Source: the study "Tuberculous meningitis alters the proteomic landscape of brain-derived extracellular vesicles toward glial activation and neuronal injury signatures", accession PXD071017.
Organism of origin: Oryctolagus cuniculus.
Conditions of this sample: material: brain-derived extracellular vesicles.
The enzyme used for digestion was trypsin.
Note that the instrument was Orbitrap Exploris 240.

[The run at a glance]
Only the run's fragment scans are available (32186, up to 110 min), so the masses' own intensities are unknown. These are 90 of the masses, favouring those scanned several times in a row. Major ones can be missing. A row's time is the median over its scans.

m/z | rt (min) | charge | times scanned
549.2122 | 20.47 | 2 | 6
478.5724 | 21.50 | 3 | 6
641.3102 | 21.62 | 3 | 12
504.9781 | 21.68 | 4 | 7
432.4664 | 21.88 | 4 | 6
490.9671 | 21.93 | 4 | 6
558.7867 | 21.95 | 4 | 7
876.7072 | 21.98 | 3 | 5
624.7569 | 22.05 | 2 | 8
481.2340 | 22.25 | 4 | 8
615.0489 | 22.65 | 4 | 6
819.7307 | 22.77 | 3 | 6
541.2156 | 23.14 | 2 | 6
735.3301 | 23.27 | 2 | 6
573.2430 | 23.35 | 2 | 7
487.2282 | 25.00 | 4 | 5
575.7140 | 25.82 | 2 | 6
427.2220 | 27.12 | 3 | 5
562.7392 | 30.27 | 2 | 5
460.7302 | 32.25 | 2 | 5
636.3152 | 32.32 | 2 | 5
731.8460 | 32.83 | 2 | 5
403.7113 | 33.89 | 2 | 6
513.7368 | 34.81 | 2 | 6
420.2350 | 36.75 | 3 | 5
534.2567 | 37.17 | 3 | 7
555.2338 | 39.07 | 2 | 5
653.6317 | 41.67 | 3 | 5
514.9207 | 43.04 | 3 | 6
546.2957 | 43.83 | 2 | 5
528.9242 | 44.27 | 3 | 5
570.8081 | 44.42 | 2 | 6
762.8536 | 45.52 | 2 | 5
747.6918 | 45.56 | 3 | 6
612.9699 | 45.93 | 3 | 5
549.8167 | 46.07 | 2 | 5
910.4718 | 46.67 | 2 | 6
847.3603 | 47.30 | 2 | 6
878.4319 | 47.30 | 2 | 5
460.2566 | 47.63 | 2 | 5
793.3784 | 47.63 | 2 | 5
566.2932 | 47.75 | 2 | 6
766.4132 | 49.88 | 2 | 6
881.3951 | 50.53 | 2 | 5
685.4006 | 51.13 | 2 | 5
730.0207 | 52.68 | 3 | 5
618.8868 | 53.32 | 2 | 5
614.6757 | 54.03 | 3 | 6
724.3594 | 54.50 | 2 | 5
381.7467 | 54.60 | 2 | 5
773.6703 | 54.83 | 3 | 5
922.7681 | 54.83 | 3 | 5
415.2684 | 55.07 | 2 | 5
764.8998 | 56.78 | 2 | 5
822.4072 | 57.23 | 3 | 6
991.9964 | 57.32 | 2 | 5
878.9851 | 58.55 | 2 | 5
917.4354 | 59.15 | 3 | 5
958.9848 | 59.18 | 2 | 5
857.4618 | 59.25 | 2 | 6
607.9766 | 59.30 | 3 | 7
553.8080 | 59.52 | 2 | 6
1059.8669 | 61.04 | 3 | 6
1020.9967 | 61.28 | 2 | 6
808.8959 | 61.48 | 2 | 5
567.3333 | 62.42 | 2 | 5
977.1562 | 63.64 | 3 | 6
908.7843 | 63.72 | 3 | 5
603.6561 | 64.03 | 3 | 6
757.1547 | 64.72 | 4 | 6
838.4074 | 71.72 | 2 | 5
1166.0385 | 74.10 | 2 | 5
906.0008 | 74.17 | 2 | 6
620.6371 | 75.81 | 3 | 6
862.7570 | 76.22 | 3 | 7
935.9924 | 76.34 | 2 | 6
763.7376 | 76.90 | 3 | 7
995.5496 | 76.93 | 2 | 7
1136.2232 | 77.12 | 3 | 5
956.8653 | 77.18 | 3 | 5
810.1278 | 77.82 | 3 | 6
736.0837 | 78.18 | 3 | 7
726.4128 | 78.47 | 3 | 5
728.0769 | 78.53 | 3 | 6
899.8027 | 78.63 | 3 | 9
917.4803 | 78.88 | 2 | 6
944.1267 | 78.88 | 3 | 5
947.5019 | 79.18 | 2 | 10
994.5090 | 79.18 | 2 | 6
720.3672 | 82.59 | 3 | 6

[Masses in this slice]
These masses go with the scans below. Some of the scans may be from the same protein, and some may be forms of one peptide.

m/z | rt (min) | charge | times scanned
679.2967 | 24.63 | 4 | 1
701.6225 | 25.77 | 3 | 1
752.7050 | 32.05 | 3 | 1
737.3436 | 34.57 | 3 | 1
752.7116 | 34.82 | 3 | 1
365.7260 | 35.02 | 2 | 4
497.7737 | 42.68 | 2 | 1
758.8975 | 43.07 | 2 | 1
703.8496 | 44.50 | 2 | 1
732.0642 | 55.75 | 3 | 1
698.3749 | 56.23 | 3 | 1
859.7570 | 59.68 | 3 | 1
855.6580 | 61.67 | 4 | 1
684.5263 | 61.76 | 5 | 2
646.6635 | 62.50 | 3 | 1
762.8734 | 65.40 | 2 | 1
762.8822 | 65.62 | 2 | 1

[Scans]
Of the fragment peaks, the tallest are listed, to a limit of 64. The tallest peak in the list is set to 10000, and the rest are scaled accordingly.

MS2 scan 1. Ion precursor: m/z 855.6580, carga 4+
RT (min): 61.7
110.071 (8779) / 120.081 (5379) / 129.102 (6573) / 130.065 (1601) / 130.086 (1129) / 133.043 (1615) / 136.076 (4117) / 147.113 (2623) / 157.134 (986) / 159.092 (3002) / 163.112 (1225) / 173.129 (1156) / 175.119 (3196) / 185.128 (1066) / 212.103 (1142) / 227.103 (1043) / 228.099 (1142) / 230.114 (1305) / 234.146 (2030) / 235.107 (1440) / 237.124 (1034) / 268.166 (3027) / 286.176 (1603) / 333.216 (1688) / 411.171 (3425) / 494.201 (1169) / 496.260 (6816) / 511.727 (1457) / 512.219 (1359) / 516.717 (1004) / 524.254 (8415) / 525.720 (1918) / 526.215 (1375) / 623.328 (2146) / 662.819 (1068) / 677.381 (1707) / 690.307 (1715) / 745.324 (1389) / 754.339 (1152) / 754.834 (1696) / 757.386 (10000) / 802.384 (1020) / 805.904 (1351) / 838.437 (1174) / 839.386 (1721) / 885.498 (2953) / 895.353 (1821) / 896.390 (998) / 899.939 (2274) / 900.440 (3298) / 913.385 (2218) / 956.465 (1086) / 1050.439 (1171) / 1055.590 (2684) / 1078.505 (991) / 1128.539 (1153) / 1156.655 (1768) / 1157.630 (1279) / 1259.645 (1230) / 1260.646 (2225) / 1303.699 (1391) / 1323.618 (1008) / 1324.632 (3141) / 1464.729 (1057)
Best candidate: EGSTHSWQHITDQIGMFC(cam)FTGLKPEQVER selected as M+1 99%
Identified fragments:
- y1, 175.119
- y6, 757.386
- y9, 1055.590
- y10, 1156.655
- y11, 1303.699
- y13^2, 805.904
- y15^2, 899.939
- y16^2, 956.465
- y19^2, 1128.539
- b5, 512.219
- b8, 913.385
- b9, 1050.439
- b9^2, 525.720
- b12^2, 690.307
- b13^2, 754.339
- b15^2, 839.386
- b5-H2O, 494.201
- b8-H2O, 895.353
- b9-H2O^2, 516.717
- b13-H2O^2, 745.324
- b16-NH3^2, 896.390
- internal PE, 227.103
- immonium H, 110.071
- immonium F, 120.081
- immonium C(cam), 133.043
- immonium W, 159.092
- b13^2 M+1, 754.834
- y15^2 M+1, 900.440

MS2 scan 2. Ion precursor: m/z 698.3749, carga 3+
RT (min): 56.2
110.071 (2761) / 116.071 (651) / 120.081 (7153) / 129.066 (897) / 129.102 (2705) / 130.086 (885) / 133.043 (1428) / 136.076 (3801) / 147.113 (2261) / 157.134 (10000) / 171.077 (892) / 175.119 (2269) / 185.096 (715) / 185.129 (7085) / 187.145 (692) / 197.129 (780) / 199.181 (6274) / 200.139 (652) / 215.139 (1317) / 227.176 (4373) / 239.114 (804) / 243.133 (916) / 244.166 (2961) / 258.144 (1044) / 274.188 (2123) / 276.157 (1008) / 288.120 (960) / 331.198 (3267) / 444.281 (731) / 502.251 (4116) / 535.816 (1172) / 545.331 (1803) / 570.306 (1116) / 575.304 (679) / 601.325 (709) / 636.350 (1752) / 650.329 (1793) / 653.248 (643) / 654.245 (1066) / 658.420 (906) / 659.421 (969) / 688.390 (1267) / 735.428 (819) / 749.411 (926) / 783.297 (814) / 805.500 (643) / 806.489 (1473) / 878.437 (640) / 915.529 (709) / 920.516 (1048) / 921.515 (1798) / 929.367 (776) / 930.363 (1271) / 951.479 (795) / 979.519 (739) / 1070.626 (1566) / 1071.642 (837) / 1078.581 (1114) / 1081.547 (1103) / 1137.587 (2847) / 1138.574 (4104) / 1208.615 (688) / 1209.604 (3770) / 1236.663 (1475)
Best candidate: ILETGETLVSAGAHLVPEEK 90%
Identified fragments:
- y1, 147.113
- y2, 276.157
- y4, 502.251
- y5, 601.325
- y9, 979.519
- y11, 1137.587
- y12, 1236.663
- b2, 227.176
- y1-H2O, 129.102
- y1-NH3, 130.086
- y2-H2O, 258.144
- a2, 199.181
- internal ETG, 288.120
- immonium H, 110.071

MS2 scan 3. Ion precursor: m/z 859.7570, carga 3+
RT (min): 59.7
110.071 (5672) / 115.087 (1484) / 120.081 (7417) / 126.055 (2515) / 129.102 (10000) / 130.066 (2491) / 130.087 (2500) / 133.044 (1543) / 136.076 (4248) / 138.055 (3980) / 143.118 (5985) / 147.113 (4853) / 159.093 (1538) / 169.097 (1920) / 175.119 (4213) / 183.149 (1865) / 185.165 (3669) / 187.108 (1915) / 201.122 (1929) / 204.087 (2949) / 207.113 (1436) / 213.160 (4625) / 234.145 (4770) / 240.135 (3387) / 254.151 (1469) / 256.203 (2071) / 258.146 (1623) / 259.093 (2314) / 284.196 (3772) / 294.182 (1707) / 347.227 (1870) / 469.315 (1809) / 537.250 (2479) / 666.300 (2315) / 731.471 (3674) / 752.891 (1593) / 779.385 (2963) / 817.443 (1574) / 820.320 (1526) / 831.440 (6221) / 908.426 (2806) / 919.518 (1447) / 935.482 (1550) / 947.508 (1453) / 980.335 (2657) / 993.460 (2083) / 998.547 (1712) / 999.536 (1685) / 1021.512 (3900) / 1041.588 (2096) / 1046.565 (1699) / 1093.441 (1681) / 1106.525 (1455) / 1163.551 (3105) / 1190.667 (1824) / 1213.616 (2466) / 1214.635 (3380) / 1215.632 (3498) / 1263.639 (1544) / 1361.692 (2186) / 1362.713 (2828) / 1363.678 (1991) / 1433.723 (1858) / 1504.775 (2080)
Best candidate: VSAAQEEGVKAENEILELESESSK selected as M+1 80%; VSAAQEEGVKAEN(deam)EILELESESSK 5%
Identified fragments, taking the likeliest candidate:
- y1, 147.113
- y2, 234.145
- y5, 537.250
- y6, 666.300
- y7, 779.385
- y8, 908.426
- y9, 1021.512
- y11, 1263.639
- b2, 187.108
- b3, 258.146
- y1-H2O, 129.102
- y1-NH3, 130.087
- b2-H2O, 169.097
- b3-H2O, 240.135
- b22-NH3^2, 1163.551

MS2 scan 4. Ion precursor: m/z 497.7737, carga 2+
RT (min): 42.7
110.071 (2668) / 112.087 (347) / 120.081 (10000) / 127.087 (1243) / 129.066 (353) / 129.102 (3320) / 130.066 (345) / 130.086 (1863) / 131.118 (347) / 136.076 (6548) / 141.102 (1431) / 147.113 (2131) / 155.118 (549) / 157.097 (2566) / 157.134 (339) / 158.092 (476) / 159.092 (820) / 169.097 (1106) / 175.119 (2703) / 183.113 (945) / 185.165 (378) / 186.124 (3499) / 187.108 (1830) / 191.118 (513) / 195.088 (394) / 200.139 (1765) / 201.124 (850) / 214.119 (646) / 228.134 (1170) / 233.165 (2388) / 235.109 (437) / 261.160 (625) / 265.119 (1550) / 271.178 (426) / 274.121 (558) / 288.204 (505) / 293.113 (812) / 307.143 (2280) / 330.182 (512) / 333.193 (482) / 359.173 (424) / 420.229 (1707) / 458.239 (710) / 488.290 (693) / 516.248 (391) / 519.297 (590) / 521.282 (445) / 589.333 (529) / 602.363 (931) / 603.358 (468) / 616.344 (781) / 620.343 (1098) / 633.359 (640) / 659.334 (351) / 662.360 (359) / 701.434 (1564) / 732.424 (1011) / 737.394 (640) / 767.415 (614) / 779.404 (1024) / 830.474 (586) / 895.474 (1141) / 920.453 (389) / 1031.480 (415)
Best candidate: VGAFTVIC(cam)K 99%
Identified fragments:
- y1, 147.113
- y2, 307.143
- y3, 420.229
- y4, 519.297
- y5, 620.343
- y6, 767.415
- y8, 895.474
- b2, 157.097
- b3, 228.134
- y1-NH3, 130.086
- b5-H2O, 458.239
- a2, 129.102
- a3, 200.139
- immonium F, 120.081

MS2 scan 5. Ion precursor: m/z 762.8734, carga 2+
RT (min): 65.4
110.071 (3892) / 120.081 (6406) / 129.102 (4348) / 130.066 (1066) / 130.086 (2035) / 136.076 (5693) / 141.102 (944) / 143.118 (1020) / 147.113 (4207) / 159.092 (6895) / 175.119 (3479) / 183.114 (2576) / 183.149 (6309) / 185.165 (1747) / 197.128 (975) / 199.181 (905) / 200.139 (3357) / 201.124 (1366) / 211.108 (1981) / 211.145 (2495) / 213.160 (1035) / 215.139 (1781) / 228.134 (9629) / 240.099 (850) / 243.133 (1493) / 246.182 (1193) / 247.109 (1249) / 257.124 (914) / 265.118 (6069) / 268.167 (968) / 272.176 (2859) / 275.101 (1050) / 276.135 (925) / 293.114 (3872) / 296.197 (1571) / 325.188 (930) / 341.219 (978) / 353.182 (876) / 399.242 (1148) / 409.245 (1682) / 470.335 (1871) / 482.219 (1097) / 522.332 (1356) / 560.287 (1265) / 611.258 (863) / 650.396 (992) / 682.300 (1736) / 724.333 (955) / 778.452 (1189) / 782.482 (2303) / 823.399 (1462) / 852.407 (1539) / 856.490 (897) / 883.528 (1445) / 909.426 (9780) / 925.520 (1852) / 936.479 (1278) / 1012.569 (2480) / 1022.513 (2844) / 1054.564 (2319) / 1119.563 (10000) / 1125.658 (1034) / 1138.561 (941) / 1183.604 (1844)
Best candidate: EYLPIGGLAEFC(cam)R 90%
Identified fragments:
- y1, 175.119
- y3, 482.219
- y4, 611.258
- y5, 682.300
- y7, 852.407
- y8, 909.426
- y9, 1022.513
- y10, 1119.563
- y10^2, 560.287
- b2, 293.114
- b2-H2O, 275.101
- a2, 265.118
- internal PIG, 268.167
- internal PIGG, 325.188
- immonium F, 120.081
- immonium Y, 136.076
Probable co-eluting peptide: LNLEEFQQLYVK [z=2] - y1 147.113, b2 228.134, y2 246.182, b3 341.219, y3 409.245, y4 522.332, y6 778.452, y7 925.520, y8 1054.564, y9 1183.604

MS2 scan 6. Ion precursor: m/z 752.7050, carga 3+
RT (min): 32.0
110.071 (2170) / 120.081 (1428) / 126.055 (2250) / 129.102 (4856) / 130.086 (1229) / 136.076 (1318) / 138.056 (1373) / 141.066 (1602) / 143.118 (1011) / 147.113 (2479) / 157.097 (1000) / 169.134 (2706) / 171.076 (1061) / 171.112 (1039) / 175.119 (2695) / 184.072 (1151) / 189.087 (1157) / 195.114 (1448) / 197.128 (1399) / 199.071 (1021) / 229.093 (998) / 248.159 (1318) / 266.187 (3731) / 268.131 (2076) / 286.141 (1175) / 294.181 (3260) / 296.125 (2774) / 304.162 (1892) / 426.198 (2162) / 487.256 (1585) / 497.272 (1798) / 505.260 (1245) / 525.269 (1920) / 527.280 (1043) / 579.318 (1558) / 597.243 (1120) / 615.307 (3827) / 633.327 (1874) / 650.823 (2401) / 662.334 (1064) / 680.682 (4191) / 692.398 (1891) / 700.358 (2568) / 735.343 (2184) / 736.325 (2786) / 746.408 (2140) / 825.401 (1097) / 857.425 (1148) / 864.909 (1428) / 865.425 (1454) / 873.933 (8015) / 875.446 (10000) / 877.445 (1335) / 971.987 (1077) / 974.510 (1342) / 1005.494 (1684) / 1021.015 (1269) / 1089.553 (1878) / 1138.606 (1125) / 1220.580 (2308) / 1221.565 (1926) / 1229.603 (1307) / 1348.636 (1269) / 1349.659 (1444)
Best candidate: ESPPVPSTLQSQEENKEQTK 90%
Identified fragments:
- y1, 147.113
- y2, 248.159
- y4, 505.260
- y8, 1005.494
- y10, 1220.580
- y11, 1348.636
- y14^2, 825.401
- y15^2, 873.933
- y17^2, 971.987
- y18^3, 680.682
- y1-H2O, 129.102
- y1-NH3, 130.086
- y4-H2O, 487.256
- y15-H2O^2, 864.909
- y15-NH3^2, 865.425
- b2-H2O, 199.071
- b3-H2O, 296.125
- a2, 189.087
- a3, 286.141
- internal PPV, 294.181
- internal PSTLQ, 527.280
- internal PPVPST, 579.318

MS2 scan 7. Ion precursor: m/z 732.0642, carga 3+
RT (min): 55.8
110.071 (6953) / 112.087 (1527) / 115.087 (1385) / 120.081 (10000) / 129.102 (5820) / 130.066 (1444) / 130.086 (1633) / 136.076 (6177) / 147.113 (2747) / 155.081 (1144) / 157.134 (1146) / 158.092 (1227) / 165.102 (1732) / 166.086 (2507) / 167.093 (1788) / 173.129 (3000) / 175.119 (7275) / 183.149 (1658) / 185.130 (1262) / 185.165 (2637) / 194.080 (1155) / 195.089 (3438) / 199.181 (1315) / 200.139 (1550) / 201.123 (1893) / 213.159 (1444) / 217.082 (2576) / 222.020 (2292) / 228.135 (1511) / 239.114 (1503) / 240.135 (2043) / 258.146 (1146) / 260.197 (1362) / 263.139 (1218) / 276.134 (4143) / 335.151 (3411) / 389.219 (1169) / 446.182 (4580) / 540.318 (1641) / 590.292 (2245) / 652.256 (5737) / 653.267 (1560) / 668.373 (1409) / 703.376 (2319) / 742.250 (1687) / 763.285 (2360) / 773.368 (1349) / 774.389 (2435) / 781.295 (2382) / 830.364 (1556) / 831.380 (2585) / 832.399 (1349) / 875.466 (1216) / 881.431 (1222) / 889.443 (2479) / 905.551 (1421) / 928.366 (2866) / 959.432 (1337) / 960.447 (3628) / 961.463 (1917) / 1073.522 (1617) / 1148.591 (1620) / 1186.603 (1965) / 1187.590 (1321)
Best candidate: VLAKPPEGILSEADALSAQER 90%
Identified fragments:
- y1, 175.119
- y5, 590.292
- y6, 703.376
- y8, 889.443
- b2, 213.159
- b9, 905.551
- y1-NH3, 158.092
- a2, 185.165
- immonium R-NH3, 112.087

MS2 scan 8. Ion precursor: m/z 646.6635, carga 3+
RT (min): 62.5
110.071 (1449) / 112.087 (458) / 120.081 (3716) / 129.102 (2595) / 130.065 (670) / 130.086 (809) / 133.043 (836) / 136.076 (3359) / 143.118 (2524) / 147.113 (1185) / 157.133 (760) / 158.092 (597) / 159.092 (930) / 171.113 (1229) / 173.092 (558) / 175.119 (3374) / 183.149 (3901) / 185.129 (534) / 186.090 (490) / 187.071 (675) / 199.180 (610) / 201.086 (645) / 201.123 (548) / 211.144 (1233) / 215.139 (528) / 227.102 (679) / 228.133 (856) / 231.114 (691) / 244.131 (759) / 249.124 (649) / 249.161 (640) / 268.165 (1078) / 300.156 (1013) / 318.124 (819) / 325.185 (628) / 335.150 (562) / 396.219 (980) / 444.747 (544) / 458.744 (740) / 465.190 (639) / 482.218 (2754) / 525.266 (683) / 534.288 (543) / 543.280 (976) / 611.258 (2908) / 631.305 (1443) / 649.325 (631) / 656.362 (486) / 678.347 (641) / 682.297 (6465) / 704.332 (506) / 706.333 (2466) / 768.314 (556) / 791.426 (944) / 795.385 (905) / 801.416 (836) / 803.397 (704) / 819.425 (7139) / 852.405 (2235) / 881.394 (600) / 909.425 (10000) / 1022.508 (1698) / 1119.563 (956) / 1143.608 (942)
Compared with scan 5, the neutral mass is about 413.24 Da heavier. Shared peaks include scan 5's y1, y3, y4, y5, y7, y8, y9 and y10.
Best candidate: GLDKEYLPIGGLAEFC(cam)R 99%
Identified fragments:
- y1, 175.119
- y2, 335.150
- y3, 482.218
- y4, 611.258
- y5, 682.297
- y6, 795.385
- y7, 852.405
- y8, 909.425
- y9, 1022.508
- y10, 1119.563
- b2, 171.113
- b5, 543.280
- b7, 819.425
- b8^2, 458.744
- b11, 1143.608
- y1-NH3, 158.092
- y2-NH3, 318.124
- y3-NH3, 465.190
- b5-H2O, 525.266
- b7-H2O, 801.416
- a2, 143.118
- a7, 791.426
- internal LA-CO, 157.133
- internal AE-CO, 173.092
- internal LP-CO, 183.149
- internal LA, 185.129
- internal AE, 201.086
- internal LP, 211.144
- internal IGG, 228.133
- internal DK, 244.131
- internal PIG, 268.165
- internal PIGG, 325.185
- immonium R-NH3, 112.087
- immonium F, 120.081
- immonium C(cam), 133.043
- immonium Y, 136.076

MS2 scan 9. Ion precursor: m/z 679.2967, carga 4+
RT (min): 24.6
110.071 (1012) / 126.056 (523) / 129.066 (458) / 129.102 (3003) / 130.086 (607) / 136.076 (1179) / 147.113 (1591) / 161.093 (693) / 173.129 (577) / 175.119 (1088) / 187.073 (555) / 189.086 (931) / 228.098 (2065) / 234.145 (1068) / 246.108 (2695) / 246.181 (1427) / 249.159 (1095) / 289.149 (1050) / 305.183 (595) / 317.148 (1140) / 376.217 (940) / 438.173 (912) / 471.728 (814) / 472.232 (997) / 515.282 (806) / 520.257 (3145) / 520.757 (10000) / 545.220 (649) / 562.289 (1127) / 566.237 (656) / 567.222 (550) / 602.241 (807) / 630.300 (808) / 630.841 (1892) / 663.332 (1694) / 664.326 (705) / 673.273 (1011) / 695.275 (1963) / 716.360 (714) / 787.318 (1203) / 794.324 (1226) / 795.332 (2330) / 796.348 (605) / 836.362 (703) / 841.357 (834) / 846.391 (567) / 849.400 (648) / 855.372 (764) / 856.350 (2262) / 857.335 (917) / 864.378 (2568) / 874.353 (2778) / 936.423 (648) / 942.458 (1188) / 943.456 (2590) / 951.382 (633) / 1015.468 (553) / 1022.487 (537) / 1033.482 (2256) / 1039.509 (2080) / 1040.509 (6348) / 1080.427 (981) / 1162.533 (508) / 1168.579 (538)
Best candidate: KDEGDGAGGSIGAGDHQEPSGETGEAASK 99%
Identified fragments:
- y1, 147.113
- y2, 234.145
- y3, 305.183
- y4, 376.217
- y6, 562.289
- y7, 663.332
- y9, 849.400
- y10, 936.423
- y11, 1033.482
- y12, 1162.533
- y18^2, 864.378
- b5, 545.220
- b6, 602.241
- b7, 673.273
- b9, 787.318
- b10, 874.353
- b18^2, 841.357
- y1-H2O, 129.102
- y1-NH3, 130.086
- y11-H2O, 1015.468
- y18-H2O^2, 855.372
- b10-H2O, 856.350
- b10-NH3, 857.335
- internal GDHQ, 438.173
- immonium H, 110.071
Probable co-eluting peptide: TSGAPPESNPGDVK [z=2] - b2 189.086, b3 246.108, y2 246.181, b4 317.148, y5 515.282, y7 716.360, y9 942.458, y10 1039.509

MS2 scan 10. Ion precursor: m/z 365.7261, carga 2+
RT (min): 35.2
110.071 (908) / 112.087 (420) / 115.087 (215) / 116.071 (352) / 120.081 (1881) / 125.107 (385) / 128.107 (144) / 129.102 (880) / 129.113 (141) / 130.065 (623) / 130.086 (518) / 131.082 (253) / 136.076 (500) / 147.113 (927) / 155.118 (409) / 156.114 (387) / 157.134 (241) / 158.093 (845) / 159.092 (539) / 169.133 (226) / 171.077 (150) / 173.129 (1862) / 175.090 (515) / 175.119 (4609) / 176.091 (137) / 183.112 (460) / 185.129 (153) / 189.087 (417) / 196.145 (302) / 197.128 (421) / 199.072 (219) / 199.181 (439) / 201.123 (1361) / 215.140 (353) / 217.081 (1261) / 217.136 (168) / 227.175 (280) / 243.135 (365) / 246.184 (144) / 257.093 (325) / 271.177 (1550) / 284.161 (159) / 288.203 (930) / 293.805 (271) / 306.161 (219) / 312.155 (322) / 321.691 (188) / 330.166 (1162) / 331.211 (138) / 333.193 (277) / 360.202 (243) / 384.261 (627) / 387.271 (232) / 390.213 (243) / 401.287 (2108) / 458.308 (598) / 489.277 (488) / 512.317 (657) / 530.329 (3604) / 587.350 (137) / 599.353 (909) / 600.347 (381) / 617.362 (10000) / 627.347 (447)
Best candidate: no reliable match

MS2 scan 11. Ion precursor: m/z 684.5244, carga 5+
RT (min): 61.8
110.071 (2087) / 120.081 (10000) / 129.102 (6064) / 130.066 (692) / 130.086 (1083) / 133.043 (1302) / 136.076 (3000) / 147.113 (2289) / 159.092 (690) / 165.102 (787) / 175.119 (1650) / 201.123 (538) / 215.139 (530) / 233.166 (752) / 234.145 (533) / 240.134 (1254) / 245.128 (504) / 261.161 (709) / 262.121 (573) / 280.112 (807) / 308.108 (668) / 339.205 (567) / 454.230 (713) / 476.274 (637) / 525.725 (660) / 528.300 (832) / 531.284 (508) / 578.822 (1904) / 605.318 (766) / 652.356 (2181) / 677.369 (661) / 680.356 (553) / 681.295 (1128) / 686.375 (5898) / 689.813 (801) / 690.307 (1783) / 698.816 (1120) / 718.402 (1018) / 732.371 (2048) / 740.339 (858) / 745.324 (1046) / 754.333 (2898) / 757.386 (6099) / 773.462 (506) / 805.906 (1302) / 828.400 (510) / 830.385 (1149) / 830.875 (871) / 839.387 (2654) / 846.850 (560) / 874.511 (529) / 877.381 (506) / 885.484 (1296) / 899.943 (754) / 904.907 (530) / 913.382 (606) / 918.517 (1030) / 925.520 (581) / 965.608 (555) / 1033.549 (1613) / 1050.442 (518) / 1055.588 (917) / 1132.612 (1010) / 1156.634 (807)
Best candidate: EGSTHSWQHITDQIGMFC(cam)FTGLKPEQVER 99%
Identified fragments:
- y1, 175.119
- y6, 757.386
- y7, 885.484
- y9, 1055.588
- y9^2, 528.300
- y10, 1156.634
- y10^2, 578.822
- y11^2, 652.356
- y12^2, 732.371
- y13^2, 805.906
- y15^2, 899.943
- b8, 913.382
- b9, 1050.442
- b9^2, 525.725
- b12^2, 690.307
- b13^2, 754.333
- b15^2, 839.387
- b16^2, 904.907
- b12-H2O^2, 681.295
- b13-H2O^2, 745.324
- b15-H2O^2, 830.385
- b15-NH3^2, 830.875
- internal IT, 215.139
- internal FC(cam)-CO, 280.112
- internal FC(cam), 308.108
- internal PEQV, 454.230
- immonium H, 110.071
- immonium F, 120.081
- immonium C(cam), 133.043
- immonium W, 159.092

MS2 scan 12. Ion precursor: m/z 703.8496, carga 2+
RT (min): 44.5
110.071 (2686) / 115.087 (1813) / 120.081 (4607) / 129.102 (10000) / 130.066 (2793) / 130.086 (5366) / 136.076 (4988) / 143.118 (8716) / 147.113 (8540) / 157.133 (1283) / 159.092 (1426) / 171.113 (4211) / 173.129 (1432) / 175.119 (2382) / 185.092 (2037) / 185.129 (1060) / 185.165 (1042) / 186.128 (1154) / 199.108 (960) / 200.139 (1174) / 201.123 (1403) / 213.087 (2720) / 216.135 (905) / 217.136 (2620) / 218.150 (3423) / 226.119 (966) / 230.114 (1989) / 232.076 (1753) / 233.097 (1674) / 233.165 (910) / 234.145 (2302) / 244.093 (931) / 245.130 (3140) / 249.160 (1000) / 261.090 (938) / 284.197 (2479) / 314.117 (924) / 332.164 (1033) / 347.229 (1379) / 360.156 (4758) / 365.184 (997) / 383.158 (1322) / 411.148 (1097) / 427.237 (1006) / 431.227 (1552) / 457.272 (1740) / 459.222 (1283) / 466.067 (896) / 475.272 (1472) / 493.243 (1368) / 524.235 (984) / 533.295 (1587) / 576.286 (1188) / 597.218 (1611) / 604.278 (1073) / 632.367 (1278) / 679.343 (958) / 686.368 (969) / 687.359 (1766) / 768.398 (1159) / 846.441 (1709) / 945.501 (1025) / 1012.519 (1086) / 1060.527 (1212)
Best candidate: EMAADSAVVGDITK 90%
Identified fragments:
- y1, 147.113
- y5, 533.295
- y6, 632.367
- b2, 261.090
- y1-H2O, 129.102
- y1-NH3, 130.086
- b3-H2O, 314.117
- a2, 233.097

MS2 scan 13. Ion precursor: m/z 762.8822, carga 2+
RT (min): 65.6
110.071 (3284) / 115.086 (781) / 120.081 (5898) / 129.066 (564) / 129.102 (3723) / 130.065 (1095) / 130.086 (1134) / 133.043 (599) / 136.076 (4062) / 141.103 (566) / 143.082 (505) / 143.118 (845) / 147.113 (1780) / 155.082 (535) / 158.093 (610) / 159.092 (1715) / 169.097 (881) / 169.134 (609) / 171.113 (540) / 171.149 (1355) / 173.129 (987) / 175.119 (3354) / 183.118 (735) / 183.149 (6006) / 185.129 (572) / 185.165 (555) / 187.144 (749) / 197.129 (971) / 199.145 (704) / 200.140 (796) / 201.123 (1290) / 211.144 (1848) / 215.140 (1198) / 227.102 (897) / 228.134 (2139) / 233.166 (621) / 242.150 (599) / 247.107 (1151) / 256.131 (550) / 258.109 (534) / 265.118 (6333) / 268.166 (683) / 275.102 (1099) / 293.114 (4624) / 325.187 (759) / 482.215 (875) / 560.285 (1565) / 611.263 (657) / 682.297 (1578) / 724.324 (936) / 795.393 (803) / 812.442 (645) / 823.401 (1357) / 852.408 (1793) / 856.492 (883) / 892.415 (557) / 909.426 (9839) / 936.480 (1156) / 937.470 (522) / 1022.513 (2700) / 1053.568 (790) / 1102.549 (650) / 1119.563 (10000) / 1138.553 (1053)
Same precursor as scan 5 and at about the same time. Shared peaks include scan 5's y3, y4, y5, y7, y8, y9, y10 and y10^2.
Best candidate: EYLPIGGLAEFC(cam)R 99%
Identified fragments:
- y1, 175.119
- y3, 482.215
- y4, 611.263
- y5, 682.297
- y6, 795.393
- y7, 852.408
- y8, 909.426
- y9, 1022.513
- y10, 1119.563
- y10^2, 560.285
- b2, 293.114
- y1-NH3, 158.093
- y10-NH3, 1102.549
- b2-H2O, 275.102
- a2, 265.118
- internal IG-CO, 143.118
- internal IG, 171.113
- internal LP-CO, 183.149
- internal LA, 185.129
- internal LP, 211.144
- internal IGG, 228.134
- internal GLA, 242.150
- internal PIG, 268.166
- internal PIGG, 325.187
- immonium F, 120.081
- immonium C(cam), 133.043
- immonium Y, 136.076

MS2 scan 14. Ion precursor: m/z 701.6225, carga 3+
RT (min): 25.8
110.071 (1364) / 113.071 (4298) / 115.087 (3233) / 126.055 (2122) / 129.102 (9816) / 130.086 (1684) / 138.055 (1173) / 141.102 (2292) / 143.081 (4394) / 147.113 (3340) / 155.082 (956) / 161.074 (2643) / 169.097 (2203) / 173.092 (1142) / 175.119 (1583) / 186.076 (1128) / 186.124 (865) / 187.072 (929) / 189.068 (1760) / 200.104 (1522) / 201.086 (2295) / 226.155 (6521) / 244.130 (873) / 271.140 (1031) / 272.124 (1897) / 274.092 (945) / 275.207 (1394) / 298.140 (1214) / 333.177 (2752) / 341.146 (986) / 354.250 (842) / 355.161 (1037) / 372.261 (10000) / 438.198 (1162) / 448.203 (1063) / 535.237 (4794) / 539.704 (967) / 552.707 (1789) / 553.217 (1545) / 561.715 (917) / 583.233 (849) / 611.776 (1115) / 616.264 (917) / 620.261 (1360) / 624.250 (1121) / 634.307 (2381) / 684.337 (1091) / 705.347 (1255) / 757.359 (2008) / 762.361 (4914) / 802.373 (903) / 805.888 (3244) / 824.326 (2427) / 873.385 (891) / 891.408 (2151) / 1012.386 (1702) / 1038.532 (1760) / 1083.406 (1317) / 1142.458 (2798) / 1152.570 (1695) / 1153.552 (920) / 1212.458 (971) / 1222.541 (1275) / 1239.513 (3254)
Best candidate: GMAEGHQEGDAEEGAVSDGEK 99%
Identified fragments:
- y1, 147.113
- y3, 333.177
- y4, 448.203
- y5, 535.237
- y6, 634.307
- y7, 705.347
- y8, 762.361
- y9, 891.408
- b2, 189.068
- b6, 583.233
- b10, 1012.386
- b11, 1083.406
- b12, 1212.458
- y1-H2O, 129.102
- y1-NH3, 130.086
- y9-H2O, 873.385
- a2, 161.074
- immonium H, 110.071

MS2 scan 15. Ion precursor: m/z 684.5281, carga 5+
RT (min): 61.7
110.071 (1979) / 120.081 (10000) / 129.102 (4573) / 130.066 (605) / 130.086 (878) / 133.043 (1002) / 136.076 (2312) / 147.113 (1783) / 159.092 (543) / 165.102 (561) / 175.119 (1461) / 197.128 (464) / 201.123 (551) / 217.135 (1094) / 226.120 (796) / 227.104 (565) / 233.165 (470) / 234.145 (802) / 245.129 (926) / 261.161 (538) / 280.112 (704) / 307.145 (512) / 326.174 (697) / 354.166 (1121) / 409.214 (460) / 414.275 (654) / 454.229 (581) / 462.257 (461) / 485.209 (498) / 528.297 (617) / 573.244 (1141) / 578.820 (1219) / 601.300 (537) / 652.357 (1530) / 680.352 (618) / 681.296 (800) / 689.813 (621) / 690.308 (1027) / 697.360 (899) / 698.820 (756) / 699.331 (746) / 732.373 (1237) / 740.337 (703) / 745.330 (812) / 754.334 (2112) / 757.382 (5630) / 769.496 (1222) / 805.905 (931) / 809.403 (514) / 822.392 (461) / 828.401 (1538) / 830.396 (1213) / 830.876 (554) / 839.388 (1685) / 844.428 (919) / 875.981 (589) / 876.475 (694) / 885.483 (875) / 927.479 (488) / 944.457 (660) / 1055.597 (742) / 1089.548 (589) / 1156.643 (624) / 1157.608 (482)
Same precursor as scan 11 and at about the same time. The peaks in common include that scan's y7, y9, y9^2, y10, y10^2, y11^2, y12^2 and y13^2.
Best candidate: EGSTHSWQHITDQIGMFC(cam)FTGLKPEQVER 90%
Identified fragments:
- y1, 175.119
- y6, 757.382
- y7, 885.483
- y9, 1055.597
- y9^2, 528.297
- y10, 1156.643
- y10^2, 578.820
- y11^2, 652.357
- y12^2, 732.373
- y13^2, 805.905
- b12^2, 690.308
- b13^2, 754.334
- b15^2, 839.388
- b12-H2O^2, 681.296
- b13-H2O^2, 745.330
- b15-NH3^2, 830.876
- internal PE, 227.104
- internal PEQV, 454.229
- immonium H, 110.071
- immonium F, 120.081
- immonium C(cam), 133.043
- immonium W, 159.092

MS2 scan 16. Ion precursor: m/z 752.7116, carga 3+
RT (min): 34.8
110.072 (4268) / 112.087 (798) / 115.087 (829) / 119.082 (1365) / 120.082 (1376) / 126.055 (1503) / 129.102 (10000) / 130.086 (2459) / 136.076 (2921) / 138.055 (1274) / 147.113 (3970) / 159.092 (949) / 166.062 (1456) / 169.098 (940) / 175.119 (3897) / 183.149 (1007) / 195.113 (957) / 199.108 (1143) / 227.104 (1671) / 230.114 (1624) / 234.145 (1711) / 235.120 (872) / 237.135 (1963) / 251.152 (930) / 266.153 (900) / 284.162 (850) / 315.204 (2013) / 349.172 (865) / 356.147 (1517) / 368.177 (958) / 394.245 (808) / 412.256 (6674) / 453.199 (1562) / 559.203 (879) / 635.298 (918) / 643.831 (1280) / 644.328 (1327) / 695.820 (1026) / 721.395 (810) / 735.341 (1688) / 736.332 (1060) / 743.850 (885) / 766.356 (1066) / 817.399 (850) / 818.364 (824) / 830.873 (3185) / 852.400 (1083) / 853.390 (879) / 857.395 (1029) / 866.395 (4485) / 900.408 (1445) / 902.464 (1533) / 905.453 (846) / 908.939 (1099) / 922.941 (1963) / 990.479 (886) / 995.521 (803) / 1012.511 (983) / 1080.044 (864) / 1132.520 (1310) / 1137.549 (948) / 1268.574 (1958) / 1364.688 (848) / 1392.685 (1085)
Best candidate: PPEEPEAERQPEAAEALPPAK 90%
Identified fragments:
- y1, 147.113
- y3, 315.204
- y4, 412.256
- y17^2, 902.464
- y20^2, 1080.044
- b2, 195.113
- b4, 453.199
- b14^2, 766.356
- b15^2, 830.873
- b16^2, 866.395
- b17^2, 922.941
- y1-H2O, 129.102
- y1-NH3, 130.086
- y4-H2O, 394.245
- b16-H2O^2, 857.395
- internal PEE, 356.147
- immonium R-NH3, 112.087

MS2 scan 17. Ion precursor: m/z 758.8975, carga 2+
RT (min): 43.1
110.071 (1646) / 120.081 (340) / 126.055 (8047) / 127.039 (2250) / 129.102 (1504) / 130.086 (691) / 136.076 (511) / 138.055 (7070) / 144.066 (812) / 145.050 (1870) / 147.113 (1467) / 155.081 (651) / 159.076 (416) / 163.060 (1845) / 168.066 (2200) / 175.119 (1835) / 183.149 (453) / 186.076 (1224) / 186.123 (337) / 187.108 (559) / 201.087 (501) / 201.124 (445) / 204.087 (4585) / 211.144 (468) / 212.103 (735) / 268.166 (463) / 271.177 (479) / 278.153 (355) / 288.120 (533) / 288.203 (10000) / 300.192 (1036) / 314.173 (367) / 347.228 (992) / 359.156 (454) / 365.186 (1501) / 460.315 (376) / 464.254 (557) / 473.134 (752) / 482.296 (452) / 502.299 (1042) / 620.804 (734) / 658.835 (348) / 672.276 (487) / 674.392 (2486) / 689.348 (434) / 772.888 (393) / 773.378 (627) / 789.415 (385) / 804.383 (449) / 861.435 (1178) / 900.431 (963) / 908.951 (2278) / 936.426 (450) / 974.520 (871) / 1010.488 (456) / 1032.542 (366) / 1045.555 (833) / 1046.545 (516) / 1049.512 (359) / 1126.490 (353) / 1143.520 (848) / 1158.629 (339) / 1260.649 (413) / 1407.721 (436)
Best candidate: ASAELALGENSEVVK 90%
Identified fragments:
- y1, 147.113
- y8, 861.435
- y9, 974.520
- y10, 1045.555
- y11, 1158.629
- b2, 159.076
- b4, 359.156
- y1-H2O, 129.102
- y1-NH3, 130.086
- b3-H2O, 212.103

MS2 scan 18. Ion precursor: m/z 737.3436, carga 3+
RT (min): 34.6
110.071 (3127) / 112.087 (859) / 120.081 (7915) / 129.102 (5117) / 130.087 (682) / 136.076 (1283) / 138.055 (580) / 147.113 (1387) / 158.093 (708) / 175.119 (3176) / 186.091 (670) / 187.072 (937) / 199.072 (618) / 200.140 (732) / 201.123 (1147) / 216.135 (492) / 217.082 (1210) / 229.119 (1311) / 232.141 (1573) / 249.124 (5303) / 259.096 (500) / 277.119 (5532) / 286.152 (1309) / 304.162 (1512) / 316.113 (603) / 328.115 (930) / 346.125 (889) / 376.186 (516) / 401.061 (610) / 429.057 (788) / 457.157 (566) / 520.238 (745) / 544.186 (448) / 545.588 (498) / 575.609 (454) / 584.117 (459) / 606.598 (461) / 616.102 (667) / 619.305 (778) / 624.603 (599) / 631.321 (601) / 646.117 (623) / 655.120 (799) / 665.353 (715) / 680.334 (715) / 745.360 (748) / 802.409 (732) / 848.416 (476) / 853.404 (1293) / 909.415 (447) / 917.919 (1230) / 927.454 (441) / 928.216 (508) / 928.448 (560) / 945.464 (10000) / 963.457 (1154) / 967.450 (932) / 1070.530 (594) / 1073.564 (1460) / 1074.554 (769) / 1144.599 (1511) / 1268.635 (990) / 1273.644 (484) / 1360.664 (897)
Best candidate: FEVESEESEAKPTQVSEER 99%
Identified fragments:
- y1, 175.119
- y2, 304.162
- y4, 520.238
- y5, 619.305
- y7, 848.416
- y8, 945.464
- y9, 1073.564
- y10, 1144.599
- y11, 1273.644
- y12, 1360.664
- y13^2, 745.360
- y15^2, 853.404
- y16^2, 917.919
- y17^2, 967.450
- b2, 277.119
- b3, 376.186
- y1-NH3, 158.093
- y2-H2O, 286.152
- y8-H2O, 927.454
- y8-NH3, 928.448
- y16-NH3^2, 909.415
- a2, 249.124
- internal ES-H2O, 199.072
- internal AK, 200.140
- internal EV-CO, 201.123
- internal ES, 217.082
- internal EV, 229.119
- internal ESE-H2O, 328.115
- internal ESE, 346.125
- immonium R-NH3, 112.087
- immonium F, 120.081

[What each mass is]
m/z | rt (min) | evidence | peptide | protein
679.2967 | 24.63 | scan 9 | KDEGDGAGGSIGAGDHQEPSGETGEAASK | AKAP12
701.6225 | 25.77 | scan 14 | GMAEGHQEGDAEEGAVSDGEK | AKAP12
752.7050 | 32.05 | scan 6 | ESPPVPSTLQSQEENKEQTK | AKAP12
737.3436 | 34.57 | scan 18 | FEVESEESEAKPTQVSEER | AKAP12
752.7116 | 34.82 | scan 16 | PPEEPEAERQPEAAEALPPAK | AKAP12
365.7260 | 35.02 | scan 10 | not assigned | -
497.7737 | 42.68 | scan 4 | VGAFTVIC(cam)K | GOT2
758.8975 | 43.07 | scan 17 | ASAELALGENSEVVK | GOT2
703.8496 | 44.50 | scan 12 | EMAADSAVVGDITK | AKAP12
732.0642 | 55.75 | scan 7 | VLAKPPEGILSEADALSAQER | AKAP12
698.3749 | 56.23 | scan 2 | ILETGETLVSAGAHLVPEEK | AKAP12
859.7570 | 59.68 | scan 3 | VSAAQEEGVKAENEILELESESSK selected as M+1 (uncertain) | AKAP12
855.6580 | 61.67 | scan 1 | EGSTHSWQHITDQIGMFC(cam)FTGLKPEQVER selected as M+1 | GOT2
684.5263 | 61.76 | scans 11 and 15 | EGSTHSWQHITDQIGMFC(cam)FTGLKPEQVER | GOT2
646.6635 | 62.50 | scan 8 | GLDKEYLPIGGLAEFC(cam)R | GOT2
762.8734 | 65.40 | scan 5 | EYLPIGGLAEFC(cam)R | GOT2
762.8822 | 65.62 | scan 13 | EYLPIGGLAEFC(cam)R | GOT2

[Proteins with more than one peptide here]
- Scans 1, 4, 5, 8, 11, 13, 15 and 17: 5 peptides of Aspartate aminotransferase, mitochondrial (GOT2, P12345). These scans cover residues 91-122, 288-296 and 365-393 of its 430 residues.
- Scans 2, 3, 6, 7, 9, 12, 14, 16 and 18: 9 peptides of A-kinase anchoring protein 12 (AKAP12, A0A5F9D6Z9). These scans cover residues 110-123, 190-218, 414-434, 473-493, 566-586, 1191-1210, 1295-1313, 1391-1410 and 1479-1502 of its 1740 residues.